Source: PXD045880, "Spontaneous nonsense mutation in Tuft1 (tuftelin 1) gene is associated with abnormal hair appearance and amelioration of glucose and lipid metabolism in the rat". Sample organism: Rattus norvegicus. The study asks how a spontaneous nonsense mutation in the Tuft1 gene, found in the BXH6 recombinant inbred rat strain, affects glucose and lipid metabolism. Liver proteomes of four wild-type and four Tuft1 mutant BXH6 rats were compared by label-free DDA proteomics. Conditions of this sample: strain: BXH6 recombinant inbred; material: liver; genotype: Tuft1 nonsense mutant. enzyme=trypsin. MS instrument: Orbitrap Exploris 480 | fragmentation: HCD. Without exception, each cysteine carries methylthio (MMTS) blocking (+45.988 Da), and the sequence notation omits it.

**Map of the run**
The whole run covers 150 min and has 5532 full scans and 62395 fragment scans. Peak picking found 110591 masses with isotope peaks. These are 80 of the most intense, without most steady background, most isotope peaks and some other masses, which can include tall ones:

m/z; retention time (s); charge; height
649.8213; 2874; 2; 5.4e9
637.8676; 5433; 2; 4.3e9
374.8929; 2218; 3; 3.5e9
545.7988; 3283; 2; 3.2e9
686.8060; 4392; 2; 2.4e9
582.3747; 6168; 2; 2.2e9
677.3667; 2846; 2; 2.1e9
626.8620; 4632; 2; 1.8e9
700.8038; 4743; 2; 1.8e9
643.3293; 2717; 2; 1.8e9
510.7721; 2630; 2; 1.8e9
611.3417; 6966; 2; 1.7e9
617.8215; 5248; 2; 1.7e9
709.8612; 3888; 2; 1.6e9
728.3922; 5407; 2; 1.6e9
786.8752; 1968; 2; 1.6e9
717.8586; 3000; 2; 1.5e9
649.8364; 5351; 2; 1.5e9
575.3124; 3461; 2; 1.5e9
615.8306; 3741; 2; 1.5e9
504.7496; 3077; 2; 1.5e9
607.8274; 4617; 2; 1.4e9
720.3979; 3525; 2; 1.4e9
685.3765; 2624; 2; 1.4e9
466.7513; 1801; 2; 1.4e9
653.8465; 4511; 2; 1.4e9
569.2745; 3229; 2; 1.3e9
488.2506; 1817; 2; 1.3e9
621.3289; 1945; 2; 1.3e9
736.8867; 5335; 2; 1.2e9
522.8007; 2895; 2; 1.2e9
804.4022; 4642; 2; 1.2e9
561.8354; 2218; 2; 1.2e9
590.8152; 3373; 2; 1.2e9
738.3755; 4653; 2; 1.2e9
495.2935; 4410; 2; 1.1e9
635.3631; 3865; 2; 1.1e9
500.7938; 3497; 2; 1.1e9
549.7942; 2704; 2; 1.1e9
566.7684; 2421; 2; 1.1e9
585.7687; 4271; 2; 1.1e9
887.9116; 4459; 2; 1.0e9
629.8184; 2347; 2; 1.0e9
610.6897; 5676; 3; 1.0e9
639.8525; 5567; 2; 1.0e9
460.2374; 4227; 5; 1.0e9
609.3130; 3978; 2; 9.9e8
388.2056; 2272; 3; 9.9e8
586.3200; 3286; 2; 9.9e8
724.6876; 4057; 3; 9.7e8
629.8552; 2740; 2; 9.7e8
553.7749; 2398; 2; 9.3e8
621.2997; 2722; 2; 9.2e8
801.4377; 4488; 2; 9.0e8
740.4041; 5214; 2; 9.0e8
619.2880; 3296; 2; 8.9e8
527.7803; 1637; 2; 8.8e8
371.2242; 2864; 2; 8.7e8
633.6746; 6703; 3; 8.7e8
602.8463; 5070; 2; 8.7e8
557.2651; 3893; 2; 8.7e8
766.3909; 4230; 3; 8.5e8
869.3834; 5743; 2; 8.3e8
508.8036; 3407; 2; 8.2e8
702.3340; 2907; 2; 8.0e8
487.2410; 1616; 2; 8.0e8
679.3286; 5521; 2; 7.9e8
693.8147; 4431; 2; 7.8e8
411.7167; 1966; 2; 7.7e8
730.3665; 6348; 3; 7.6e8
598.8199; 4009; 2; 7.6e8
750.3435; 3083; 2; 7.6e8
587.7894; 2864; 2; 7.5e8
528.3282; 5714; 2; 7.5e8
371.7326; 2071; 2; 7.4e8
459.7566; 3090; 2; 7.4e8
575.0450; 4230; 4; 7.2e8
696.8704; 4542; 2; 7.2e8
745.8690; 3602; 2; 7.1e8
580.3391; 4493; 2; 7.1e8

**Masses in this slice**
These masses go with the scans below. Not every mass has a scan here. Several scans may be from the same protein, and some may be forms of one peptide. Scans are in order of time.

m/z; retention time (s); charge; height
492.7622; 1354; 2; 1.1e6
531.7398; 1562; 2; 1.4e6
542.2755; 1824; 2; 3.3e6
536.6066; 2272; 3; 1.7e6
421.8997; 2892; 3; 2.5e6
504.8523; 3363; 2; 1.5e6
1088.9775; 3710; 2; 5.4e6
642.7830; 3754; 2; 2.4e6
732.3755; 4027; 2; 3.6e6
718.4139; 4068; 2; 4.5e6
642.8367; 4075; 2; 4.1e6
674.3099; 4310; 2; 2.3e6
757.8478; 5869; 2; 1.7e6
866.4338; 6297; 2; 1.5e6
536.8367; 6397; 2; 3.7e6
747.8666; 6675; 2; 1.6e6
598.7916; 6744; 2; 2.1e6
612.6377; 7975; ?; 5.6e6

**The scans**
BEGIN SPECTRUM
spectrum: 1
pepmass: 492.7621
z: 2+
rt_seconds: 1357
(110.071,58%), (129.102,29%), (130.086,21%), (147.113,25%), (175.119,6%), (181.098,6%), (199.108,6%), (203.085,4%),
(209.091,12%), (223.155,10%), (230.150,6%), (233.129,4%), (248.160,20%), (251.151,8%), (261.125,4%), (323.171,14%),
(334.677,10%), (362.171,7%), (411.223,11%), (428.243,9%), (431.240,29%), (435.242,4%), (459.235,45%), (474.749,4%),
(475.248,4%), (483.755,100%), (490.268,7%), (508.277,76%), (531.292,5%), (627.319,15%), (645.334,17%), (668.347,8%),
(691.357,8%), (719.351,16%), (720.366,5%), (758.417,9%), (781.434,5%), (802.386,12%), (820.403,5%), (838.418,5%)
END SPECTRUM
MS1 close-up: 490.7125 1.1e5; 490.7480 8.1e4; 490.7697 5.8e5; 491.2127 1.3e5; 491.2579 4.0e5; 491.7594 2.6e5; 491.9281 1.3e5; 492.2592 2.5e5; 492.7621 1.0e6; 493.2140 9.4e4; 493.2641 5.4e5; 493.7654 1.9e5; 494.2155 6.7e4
Top candidate: EPIHPYTK
Reliability: very strong, 99%
Peak labels: 110.071 = Imm-H, 129.102 = y1-H2O+, 130.086 = y1-NH3+, 147.113 = y1+, 199.108 = a2+, 209.091 = b2-H2O+, 223.155 = IH-CO internal, 230.150 = y2-H2O+, 233.129 = PY-CO internal, 248.160 = y2+, 251.151 = IH internal, 261.125 = PY internal, 323.171 = y5++, 362.171 = PYT internal, 411.223 = y3+, 428.243 = y7++, 459.235 = b4-H2O+, 483.755 = p-H2O++, 490.268 = y4-H2O+, 508.277 = y4+, 627.319 = y5-H2O+, 645.334 = y5+, 719.351 = b6-H2O+, 758.417 = y6+, 820.403 = b7-H2O+

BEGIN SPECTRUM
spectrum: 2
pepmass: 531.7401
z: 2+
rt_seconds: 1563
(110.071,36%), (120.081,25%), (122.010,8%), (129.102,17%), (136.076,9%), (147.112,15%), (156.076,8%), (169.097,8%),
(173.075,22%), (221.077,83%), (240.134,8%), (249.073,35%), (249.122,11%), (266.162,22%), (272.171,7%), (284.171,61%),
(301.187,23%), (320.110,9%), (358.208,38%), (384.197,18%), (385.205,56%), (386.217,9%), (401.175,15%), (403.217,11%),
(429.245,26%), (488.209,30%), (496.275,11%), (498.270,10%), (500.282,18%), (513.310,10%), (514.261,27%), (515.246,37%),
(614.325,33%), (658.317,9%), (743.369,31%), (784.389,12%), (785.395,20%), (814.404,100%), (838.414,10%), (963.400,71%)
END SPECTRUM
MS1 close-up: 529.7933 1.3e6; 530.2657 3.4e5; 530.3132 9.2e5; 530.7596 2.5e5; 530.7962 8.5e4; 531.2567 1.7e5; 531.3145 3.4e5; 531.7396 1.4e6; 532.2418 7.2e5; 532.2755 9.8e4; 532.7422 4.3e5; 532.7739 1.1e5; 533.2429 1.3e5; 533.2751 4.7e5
Top candidate: VCAENAAGPGK
Reliability: very strong, 99%
Peak labels: 129.102 = y1-H2O+, 147.112 = y1+, 221.077 = a2+, 249.073 = b2+, 301.187 = y3+, 320.110 = b3+, 358.208 = y4+, 429.245 = y5+, 500.282 = y6+, 614.325 = y7+, 743.369 = y8+, 814.404 = y9+, 963.400 = y10+

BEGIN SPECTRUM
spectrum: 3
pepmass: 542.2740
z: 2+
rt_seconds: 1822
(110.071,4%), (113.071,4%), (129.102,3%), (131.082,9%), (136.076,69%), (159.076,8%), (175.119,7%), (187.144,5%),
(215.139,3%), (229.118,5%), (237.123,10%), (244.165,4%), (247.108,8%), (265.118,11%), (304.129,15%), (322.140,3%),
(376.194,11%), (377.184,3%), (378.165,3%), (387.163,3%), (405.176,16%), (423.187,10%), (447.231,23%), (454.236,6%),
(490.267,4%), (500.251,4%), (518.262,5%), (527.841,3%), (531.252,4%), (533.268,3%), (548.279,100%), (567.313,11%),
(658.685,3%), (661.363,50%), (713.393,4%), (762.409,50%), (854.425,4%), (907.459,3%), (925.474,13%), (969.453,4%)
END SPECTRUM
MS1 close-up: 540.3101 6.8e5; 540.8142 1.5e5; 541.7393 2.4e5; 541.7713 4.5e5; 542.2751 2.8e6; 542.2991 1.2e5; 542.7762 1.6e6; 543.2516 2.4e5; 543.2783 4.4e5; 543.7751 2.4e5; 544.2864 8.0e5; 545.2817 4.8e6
Top candidate: GTYTITASNR
Reliability: very strong, 99%
Peak labels: 131.082 = a2+, 136.076 = Imm-Y, 159.076 = b2+, 175.119 = y1+, 187.144 = TI-CO internal, 215.139 = TI internal, 237.123 = TY-CO internal, 247.108 = TY-H2O internal, 265.118 = TY internal, 304.129 = b3-H2O+, 322.140 = b3+, 376.194 = y3+, 405.176 = b4-H2O+, 423.187 = b4+, 447.231 = y4+, 454.236 = y8-H2O++, 518.262 = b5-H2O+, 531.252 = y5-NH3+, 533.268 = p-H2O++, 548.279 = y5+, 661.363 = y6+, 762.409 = y7+, 907.459 = y8-H2O+, 925.474 = y8+

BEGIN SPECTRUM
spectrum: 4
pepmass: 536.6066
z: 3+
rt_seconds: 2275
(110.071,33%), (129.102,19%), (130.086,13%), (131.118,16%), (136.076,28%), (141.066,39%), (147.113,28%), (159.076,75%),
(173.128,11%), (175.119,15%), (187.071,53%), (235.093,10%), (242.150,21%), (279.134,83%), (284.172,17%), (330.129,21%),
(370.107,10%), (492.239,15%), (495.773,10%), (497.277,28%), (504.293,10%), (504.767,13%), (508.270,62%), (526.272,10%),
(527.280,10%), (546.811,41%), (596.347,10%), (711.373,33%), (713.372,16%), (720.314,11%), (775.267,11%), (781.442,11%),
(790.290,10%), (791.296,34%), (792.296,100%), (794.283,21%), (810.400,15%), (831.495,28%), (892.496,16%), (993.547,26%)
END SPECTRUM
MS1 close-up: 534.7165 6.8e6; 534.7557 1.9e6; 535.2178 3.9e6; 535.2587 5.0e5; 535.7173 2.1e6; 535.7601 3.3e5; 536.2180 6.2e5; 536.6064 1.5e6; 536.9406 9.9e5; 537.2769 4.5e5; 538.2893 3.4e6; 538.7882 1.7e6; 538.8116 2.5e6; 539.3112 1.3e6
Top candidate: GEDDVVTSSHLAIHK
Reliability: very strong, 99%
Peak labels: 110.071 = Imm-H, 129.102 = y1-H2O+, 130.086 = y1-NH3+, 147.113 = y1+, 159.076 = a2+, 187.071 = b2+, 284.172 = y2+, 330.129 = DDV internal, 497.277 = y9++, 546.811 = y10++, 596.347 = y11++, 711.373 = y13++, 892.496 = y8+, 993.547 = y9+

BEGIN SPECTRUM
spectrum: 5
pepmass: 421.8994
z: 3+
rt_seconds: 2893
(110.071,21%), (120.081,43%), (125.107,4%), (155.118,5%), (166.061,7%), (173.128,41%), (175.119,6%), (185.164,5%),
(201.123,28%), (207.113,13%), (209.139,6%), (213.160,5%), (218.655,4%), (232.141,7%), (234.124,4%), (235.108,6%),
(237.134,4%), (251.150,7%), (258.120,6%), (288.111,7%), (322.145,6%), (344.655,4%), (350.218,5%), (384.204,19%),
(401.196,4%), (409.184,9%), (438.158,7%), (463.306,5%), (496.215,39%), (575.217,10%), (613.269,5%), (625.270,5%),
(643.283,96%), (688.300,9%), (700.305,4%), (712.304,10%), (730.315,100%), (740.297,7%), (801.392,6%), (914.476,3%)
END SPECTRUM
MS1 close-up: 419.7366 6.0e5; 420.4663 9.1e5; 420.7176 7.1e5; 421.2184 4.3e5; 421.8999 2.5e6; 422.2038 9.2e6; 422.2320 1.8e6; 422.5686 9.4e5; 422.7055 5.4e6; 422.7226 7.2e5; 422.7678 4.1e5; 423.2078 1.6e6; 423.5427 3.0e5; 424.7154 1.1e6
Top candidate: IHVLILHNCR
Reliability: very strong, 99%
Peak labels: 110.071 = Imm-H, 175.119 = y1+, 251.150 = b2+, 288.111 = y4++, 344.655 = y5++, 350.218 = b3+, 384.204 = y9+++, 401.196 = y6++, 438.158 = y3+, 463.306 = b4+, 575.217 = y4+, 688.300 = y5+, 801.392 = y6+, 914.476 = y7+

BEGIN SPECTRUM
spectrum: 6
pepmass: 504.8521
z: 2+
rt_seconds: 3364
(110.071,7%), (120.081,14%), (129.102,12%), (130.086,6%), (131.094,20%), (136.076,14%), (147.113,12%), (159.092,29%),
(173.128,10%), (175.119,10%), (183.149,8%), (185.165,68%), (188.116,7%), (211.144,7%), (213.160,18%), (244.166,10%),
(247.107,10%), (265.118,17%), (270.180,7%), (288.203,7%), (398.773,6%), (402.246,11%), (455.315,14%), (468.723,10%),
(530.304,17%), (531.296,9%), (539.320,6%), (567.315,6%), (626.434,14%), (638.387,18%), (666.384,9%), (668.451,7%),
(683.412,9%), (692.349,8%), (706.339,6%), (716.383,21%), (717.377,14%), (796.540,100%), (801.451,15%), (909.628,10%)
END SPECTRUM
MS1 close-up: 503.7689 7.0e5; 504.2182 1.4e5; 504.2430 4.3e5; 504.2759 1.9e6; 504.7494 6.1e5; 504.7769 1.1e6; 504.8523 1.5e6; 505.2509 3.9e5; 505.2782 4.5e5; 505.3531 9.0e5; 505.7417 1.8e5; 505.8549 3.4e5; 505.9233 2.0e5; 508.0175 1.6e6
Top candidate: VIGLLRPLK
Reliability: very strong, 99%
Peak labels: 129.102 = y1-H2O+, 130.086 = y1-NH3+, 147.113 = y1+, 183.149 = PL-CO internal, 185.165 = a2+, 211.144 = PL internal, 213.160 = b2+, 270.180 = b3+, 398.773 = y7++, 455.315 = y8++, 626.434 = y5+, 796.540 = y7+, 909.628 = y8+

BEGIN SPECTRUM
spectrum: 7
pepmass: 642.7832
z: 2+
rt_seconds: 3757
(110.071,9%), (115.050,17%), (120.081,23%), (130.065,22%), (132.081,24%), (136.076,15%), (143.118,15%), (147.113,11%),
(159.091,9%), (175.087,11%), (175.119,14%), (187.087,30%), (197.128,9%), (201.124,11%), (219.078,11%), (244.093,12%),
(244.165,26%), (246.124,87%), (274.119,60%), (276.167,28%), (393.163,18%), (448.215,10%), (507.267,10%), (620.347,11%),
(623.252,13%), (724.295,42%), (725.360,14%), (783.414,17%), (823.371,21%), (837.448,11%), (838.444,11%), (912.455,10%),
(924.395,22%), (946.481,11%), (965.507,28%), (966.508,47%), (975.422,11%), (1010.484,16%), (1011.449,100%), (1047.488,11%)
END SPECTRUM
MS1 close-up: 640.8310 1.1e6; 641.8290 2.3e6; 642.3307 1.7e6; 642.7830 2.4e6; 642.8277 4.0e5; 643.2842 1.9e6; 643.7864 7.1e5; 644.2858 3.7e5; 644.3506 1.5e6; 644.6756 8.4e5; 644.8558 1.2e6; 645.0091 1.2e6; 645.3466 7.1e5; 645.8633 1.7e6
Top candidate: SWSTVTTECPK
Reliability: very strong, 99%
Peak labels: 147.113 = y1+, 159.091 = Imm-W, 201.124 = TV internal, 244.165 = y2+, 246.124 = a2+, 274.119 = b2+, 393.163 = y3+, 623.252 = y5+, 724.295 = y6+, 823.371 = y7+, 1011.449 = y9+

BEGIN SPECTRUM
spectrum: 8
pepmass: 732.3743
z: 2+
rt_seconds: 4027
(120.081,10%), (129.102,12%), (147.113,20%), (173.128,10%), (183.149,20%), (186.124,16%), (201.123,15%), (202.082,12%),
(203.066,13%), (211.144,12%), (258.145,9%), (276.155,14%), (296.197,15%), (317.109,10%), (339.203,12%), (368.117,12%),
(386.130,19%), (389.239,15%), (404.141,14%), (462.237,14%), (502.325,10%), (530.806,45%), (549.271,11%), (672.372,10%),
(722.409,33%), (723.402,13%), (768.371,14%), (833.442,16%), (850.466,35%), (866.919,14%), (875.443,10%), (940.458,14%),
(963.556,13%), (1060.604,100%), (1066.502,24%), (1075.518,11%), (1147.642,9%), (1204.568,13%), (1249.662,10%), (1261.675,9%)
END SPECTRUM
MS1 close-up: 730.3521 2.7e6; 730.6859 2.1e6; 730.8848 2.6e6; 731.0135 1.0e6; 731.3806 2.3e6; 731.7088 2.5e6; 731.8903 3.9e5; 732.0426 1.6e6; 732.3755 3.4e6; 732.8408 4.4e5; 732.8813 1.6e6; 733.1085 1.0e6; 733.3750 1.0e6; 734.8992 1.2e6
Top candidate: SDGGSPIQGYIIEK
Reliability: very strong, 99%
Peak labels: 129.102 = y1-H2O+, 147.113 = y1+, 183.149 = PI-CO internal, 202.082 = GGS internal, 203.066 = b2+, 211.144 = PI internal, 258.145 = y2-H2O+, 276.155 = y2+, 317.109 = b4+, 339.203 = PIQ internal, 386.130 = b5-H2O+, 389.239 = y3+, 404.141 = b5+, 462.237 = IQGY internal, 502.325 = y4+, 530.806 = y9++, 672.372 = PIQGYI internal, 722.409 = y6+, 833.442 = y7-NH3+, 850.466 = y7+, 963.556 = y8+, 1060.604 = y9+, 1147.642 = y10+, 1261.675 = y12+

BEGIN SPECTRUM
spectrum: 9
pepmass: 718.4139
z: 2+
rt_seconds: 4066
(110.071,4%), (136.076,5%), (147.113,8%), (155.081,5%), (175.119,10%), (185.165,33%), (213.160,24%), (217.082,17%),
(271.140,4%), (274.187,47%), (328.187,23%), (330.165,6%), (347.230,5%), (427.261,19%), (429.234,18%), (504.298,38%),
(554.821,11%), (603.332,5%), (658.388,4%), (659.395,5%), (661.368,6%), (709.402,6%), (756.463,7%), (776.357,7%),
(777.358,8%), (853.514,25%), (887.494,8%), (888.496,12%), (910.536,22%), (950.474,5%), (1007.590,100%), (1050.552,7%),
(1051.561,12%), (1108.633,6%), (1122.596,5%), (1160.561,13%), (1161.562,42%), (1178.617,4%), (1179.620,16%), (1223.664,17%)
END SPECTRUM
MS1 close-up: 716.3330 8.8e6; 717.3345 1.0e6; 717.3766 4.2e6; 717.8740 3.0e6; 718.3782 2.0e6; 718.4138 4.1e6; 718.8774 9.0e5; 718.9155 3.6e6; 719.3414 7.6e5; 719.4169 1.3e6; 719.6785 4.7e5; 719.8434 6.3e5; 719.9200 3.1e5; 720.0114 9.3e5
Top candidate: VLDTPGPPVNVTVK
Reliability: very strong, 99%
Peak labels: 147.113 = y1+, 155.081 = PG internal, 185.165 = a2+, 213.160 = b2+, 217.082 = DT internal, 328.187 = b3+, 330.165 = LDT internal, 347.230 = y3+, 427.261 = y8++, 429.234 = b4+, 504.298 = y10++, 554.821 = y11++, 603.332 = y12-H2O++, 709.402 = p-H2O++, 756.463 = y7+, 853.514 = y8+, 910.536 = y9+, 1007.590 = y10+, 1108.633 = y11+, 1223.664 = y12+

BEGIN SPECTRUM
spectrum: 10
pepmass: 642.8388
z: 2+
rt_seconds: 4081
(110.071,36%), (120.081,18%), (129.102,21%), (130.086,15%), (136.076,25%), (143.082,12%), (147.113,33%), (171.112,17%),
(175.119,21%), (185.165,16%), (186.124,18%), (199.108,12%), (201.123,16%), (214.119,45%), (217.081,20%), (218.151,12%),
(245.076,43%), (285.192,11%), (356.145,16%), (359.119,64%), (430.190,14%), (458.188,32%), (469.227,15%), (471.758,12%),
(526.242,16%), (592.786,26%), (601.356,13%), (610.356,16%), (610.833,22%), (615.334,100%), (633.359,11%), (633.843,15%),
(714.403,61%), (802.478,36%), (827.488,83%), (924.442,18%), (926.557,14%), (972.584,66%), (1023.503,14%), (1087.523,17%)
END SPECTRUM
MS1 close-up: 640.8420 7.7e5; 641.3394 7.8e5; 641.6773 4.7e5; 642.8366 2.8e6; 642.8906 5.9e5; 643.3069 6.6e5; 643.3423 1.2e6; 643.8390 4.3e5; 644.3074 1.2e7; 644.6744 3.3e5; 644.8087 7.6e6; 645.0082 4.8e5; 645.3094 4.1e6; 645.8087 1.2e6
Top candidate: DENVIVPEEIK
Reliability: very strong, 99%
Peak labels: 129.102 = y1-H2O+, 130.086 = y1-NH3+, 147.113 = y1+, 186.124 = NV-CO internal, 214.119 = NV internal, 217.081 = a2+, 245.076 = b2+, 356.145 = PEE internal, 359.119 = b3+, 430.190 = a4+, 458.188 = b4+, 469.227 = PEEI internal, 615.334 = y5+, 714.403 = y6+, 827.488 = y7+, 926.557 = y8+

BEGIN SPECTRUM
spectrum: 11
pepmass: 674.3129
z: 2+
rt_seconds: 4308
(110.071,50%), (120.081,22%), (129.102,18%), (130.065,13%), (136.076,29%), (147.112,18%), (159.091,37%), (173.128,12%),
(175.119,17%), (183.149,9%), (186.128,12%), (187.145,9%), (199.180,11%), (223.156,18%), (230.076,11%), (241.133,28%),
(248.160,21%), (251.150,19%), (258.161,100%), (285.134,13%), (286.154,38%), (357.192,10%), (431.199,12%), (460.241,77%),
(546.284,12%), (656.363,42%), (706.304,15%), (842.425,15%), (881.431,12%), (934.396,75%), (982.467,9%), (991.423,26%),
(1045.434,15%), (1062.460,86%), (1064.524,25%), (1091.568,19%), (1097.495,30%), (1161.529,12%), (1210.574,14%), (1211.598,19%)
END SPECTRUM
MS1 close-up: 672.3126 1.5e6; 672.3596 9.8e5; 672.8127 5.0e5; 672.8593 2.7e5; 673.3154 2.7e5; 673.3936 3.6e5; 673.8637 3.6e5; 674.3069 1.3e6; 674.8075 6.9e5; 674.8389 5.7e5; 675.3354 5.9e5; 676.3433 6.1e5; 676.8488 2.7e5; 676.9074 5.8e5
Top candidate: WVACGEPVPDTK
Reliability: very strong, 99%
Peak labels: 129.102 = y1-H2O+, 147.112 = y1+, 159.091 = Imm-W, 248.160 = y2+, 258.161 = a2+, 286.154 = b2+, 357.192 = b3+, 460.241 = y4+, 656.363 = y6+, 842.425 = y8+, 991.423 = y9+, 1045.434 = y10-NH3+, 1062.460 = y10+, 1161.529 = y11+

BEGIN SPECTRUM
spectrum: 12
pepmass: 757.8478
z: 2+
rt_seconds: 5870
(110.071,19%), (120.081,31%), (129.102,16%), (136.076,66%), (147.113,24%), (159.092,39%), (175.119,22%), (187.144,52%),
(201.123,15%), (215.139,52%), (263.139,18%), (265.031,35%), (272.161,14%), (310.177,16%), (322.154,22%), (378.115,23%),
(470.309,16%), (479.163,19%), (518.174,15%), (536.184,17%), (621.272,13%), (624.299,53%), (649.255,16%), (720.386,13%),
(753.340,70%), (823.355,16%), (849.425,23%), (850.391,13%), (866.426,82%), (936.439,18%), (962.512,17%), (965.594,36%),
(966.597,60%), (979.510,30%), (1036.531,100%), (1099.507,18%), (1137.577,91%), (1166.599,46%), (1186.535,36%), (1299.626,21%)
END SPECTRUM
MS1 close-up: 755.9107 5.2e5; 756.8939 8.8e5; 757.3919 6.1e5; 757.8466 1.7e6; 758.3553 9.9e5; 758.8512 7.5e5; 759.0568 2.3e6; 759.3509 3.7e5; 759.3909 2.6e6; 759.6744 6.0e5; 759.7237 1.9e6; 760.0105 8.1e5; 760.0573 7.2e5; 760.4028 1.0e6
Top candidate: CDITGLIEGQEYK
Reliability: very strong, 99%
Peak labels: 129.102 = y1-H2O+, 136.076 = Imm-Y, 147.113 = y1+, 265.031 = b2+, 272.161 = ITG internal, 310.177 = y2+, 378.115 = b3+, 479.163 = b4+, 518.174 = b5-H2O+, 536.184 = b5+, 624.299 = y5+, 753.340 = y6+, 866.426 = y7+, 979.510 = y8+, 1036.531 = y9+, 1137.577 = y10+
Apparently also in the isolation window: TIISYIDEQFER, 2+, precursor 757.38. Ions: 175.119 = y1+, 215.139 = b2+, 823.355 = y6+, 936.439 = y7+, 1099.507 = y8+, 1186.535 = y9+, 1299.626 = y10+

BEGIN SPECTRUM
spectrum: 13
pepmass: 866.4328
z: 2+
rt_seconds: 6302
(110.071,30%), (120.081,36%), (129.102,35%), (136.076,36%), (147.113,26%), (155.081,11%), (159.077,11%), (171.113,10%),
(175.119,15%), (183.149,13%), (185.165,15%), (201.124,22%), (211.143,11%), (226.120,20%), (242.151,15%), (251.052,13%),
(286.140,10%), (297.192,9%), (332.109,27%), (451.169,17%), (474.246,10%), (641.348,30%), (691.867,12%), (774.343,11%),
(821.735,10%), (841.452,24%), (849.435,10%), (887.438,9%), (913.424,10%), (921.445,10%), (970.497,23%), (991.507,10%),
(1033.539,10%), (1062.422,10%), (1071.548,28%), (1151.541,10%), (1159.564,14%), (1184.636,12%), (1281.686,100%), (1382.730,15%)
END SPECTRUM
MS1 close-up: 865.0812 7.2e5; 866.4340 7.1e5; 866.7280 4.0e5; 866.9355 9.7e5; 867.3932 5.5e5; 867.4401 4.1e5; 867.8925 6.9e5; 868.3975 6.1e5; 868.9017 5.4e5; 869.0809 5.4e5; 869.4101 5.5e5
Top candidate: CTVTPLTEGSLYVFR
Reliability: very strong, 99%
Peak labels: 120.081 = Imm-F, 136.076 = Imm-Y, 175.119 = y1+, 183.149 = PL-CO internal, 201.124 = TV internal, 211.143 = PL internal, 251.052 = b2+, 332.109 = b3-H2O+, 451.169 = b4+, 641.348 = y11++, 691.867 = y12++, 841.452 = y7+, 970.497 = y8+, 1071.548 = y9+, 1184.636 = y10+, 1281.686 = y11+, 1382.730 = y12+

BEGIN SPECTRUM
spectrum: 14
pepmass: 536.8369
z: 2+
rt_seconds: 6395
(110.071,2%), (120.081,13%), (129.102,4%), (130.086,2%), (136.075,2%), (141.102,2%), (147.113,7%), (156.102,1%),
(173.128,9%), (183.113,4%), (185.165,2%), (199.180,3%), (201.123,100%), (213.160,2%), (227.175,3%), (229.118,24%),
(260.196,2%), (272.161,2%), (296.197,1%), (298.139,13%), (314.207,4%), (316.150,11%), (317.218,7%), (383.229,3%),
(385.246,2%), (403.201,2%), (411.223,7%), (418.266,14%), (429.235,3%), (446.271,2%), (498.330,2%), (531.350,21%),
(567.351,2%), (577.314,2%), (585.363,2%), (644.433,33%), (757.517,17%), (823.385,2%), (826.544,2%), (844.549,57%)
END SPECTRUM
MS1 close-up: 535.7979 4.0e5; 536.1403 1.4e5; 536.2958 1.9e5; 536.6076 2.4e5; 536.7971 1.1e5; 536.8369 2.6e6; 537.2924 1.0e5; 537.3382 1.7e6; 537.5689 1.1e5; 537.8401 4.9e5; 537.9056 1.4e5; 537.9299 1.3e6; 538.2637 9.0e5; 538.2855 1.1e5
Top candidate: DLSLIITGLK
Reliability: very strong, 99%
Peak labels: 129.102 = y1-H2O+, 130.086 = y1-NH3+, 147.113 = y1+, 199.180 = LI-CO internal, 201.123 = a2+, 227.175 = LI internal, 229.118 = b2+, 260.196 = y2+, 272.161 = ITG internal, 298.139 = b3-H2O+, 314.207 = y6-NH3++, 316.150 = b3+, 317.218 = y3+, 385.246 = IITG internal, 411.223 = b4-H2O+, 418.266 = y4+, 429.235 = b4+, 531.350 = y5+, 644.433 = y6+, 757.517 = y7+, 826.544 = y8-H2O+, 844.549 = y8+

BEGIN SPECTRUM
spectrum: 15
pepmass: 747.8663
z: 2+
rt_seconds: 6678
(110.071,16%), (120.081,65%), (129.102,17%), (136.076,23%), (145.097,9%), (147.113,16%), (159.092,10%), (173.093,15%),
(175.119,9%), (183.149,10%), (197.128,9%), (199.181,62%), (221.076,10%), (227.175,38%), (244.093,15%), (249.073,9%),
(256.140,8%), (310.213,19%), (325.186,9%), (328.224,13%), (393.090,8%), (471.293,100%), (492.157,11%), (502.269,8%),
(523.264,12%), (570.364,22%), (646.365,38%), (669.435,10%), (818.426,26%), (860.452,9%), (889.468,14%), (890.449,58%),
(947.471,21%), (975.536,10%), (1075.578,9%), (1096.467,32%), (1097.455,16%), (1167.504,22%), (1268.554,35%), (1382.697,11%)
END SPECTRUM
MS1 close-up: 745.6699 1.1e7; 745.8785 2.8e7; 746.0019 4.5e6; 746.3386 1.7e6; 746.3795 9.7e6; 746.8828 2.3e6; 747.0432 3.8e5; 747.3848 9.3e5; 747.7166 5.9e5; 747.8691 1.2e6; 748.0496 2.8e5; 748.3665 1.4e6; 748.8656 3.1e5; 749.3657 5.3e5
Top candidate: LLTACECVVPNLK
Reliability: very strong, 99%
Peak labels: 129.102 = y1-H2O+, 145.097 = TA-CO internal, 147.113 = y1+, 173.093 = TA internal, 197.128 = VP internal, 199.181 = a2+, 221.076 = CV-CO internal, 227.175 = b2+, 249.073 = CV internal, 310.213 = b3-H2O+, 325.186 = PNL internal, 328.224 = b3+, 471.293 = y4+, 570.364 = y5+, 669.435 = y6+, 818.426 = y7+, 947.471 = y8+, 1096.467 = y9+, 1167.504 = y10+, 1268.554 = y11+

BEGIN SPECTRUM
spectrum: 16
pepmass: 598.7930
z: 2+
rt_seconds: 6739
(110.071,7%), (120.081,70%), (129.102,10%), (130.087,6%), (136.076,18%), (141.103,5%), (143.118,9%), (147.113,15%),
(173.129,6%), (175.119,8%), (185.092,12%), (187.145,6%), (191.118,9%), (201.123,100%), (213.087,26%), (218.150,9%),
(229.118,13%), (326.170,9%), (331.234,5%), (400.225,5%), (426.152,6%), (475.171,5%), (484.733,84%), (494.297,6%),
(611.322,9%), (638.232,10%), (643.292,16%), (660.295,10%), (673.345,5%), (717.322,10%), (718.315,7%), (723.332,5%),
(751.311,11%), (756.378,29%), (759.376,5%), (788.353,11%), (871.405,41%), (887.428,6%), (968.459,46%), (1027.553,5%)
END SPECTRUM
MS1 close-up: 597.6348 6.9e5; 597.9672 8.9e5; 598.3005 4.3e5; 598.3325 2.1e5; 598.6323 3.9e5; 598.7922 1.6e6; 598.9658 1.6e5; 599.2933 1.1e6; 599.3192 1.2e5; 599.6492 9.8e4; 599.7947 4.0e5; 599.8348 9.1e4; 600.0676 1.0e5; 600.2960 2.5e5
Top candidate: DLPDLCYLAK
Reliability: very strong, 99%
Peak labels: 129.102 = y1-H2O+, 130.087 = y1-NH3+, 136.076 = Imm-Y, 147.113 = y1+, 185.092 = PD-CO internal, 201.123 = a2+, 213.087 = PD internal, 218.150 = y2+, 229.118 = b2+, 326.170 = b3+, 331.234 = y3+, 426.152 = LCY internal, 475.171 = PDLC internal, 484.733 = y8++, 494.297 = y4+, 638.232 = PDLCY internal, 643.292 = y5+, 751.311 = PDLCYL internal, 756.378 = y6+, 871.405 = y7+, 968.459 = y8+

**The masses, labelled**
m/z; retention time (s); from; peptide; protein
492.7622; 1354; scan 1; EPIHPYTK; Ttn
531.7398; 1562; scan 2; VCAENAAGPGK; Ttn
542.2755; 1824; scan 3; GTYTITASNR; Ttn
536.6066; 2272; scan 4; GEDDVVTSSHLAIHK; Ttn
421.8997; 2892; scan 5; IHVLILHNCR; Ttn
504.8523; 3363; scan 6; VIGLLRPLK; Ttn
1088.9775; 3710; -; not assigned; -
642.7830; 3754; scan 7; SWSTVTTECPK; Ttn
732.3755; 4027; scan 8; SDGGSPIQGYIIEK; Ttn
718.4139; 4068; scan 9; VLDTPGPPVNVTVK; Ttn
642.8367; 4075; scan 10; DENVIVPEEIK; Ttn
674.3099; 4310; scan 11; WVACGEPVPDTK; Ttn
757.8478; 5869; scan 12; CDITGLIEGQEYK; Ttn
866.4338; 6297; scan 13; CTVTPLTEGSLYVFR; Ttn
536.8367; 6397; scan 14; DLSLIITGLK; Ttn
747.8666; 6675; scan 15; LLTACECVVPNLK; Ttn
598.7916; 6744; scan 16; DLPDLCYLAK; Ttn
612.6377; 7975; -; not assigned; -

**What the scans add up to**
- Scans 1, 2, 3, 4, 5, 6, 7, 8, 9, 10, 11, 12, 13, 14, 15 and 16: 16 peptides of Titin (Ttn, A0A8I5ZUN3). These scans cover residues 12485-12494, 12520-12528, 13959-13970, 14467-14481, 15041-15051, 15301-15311, 15579-15591, 15645-15658, 15798-15807, 16085-16097, 17388-17395, 19180-19189, 19260-19274, 20108-20121, 20157-20167 and 20311-20320 of its 33800 residues.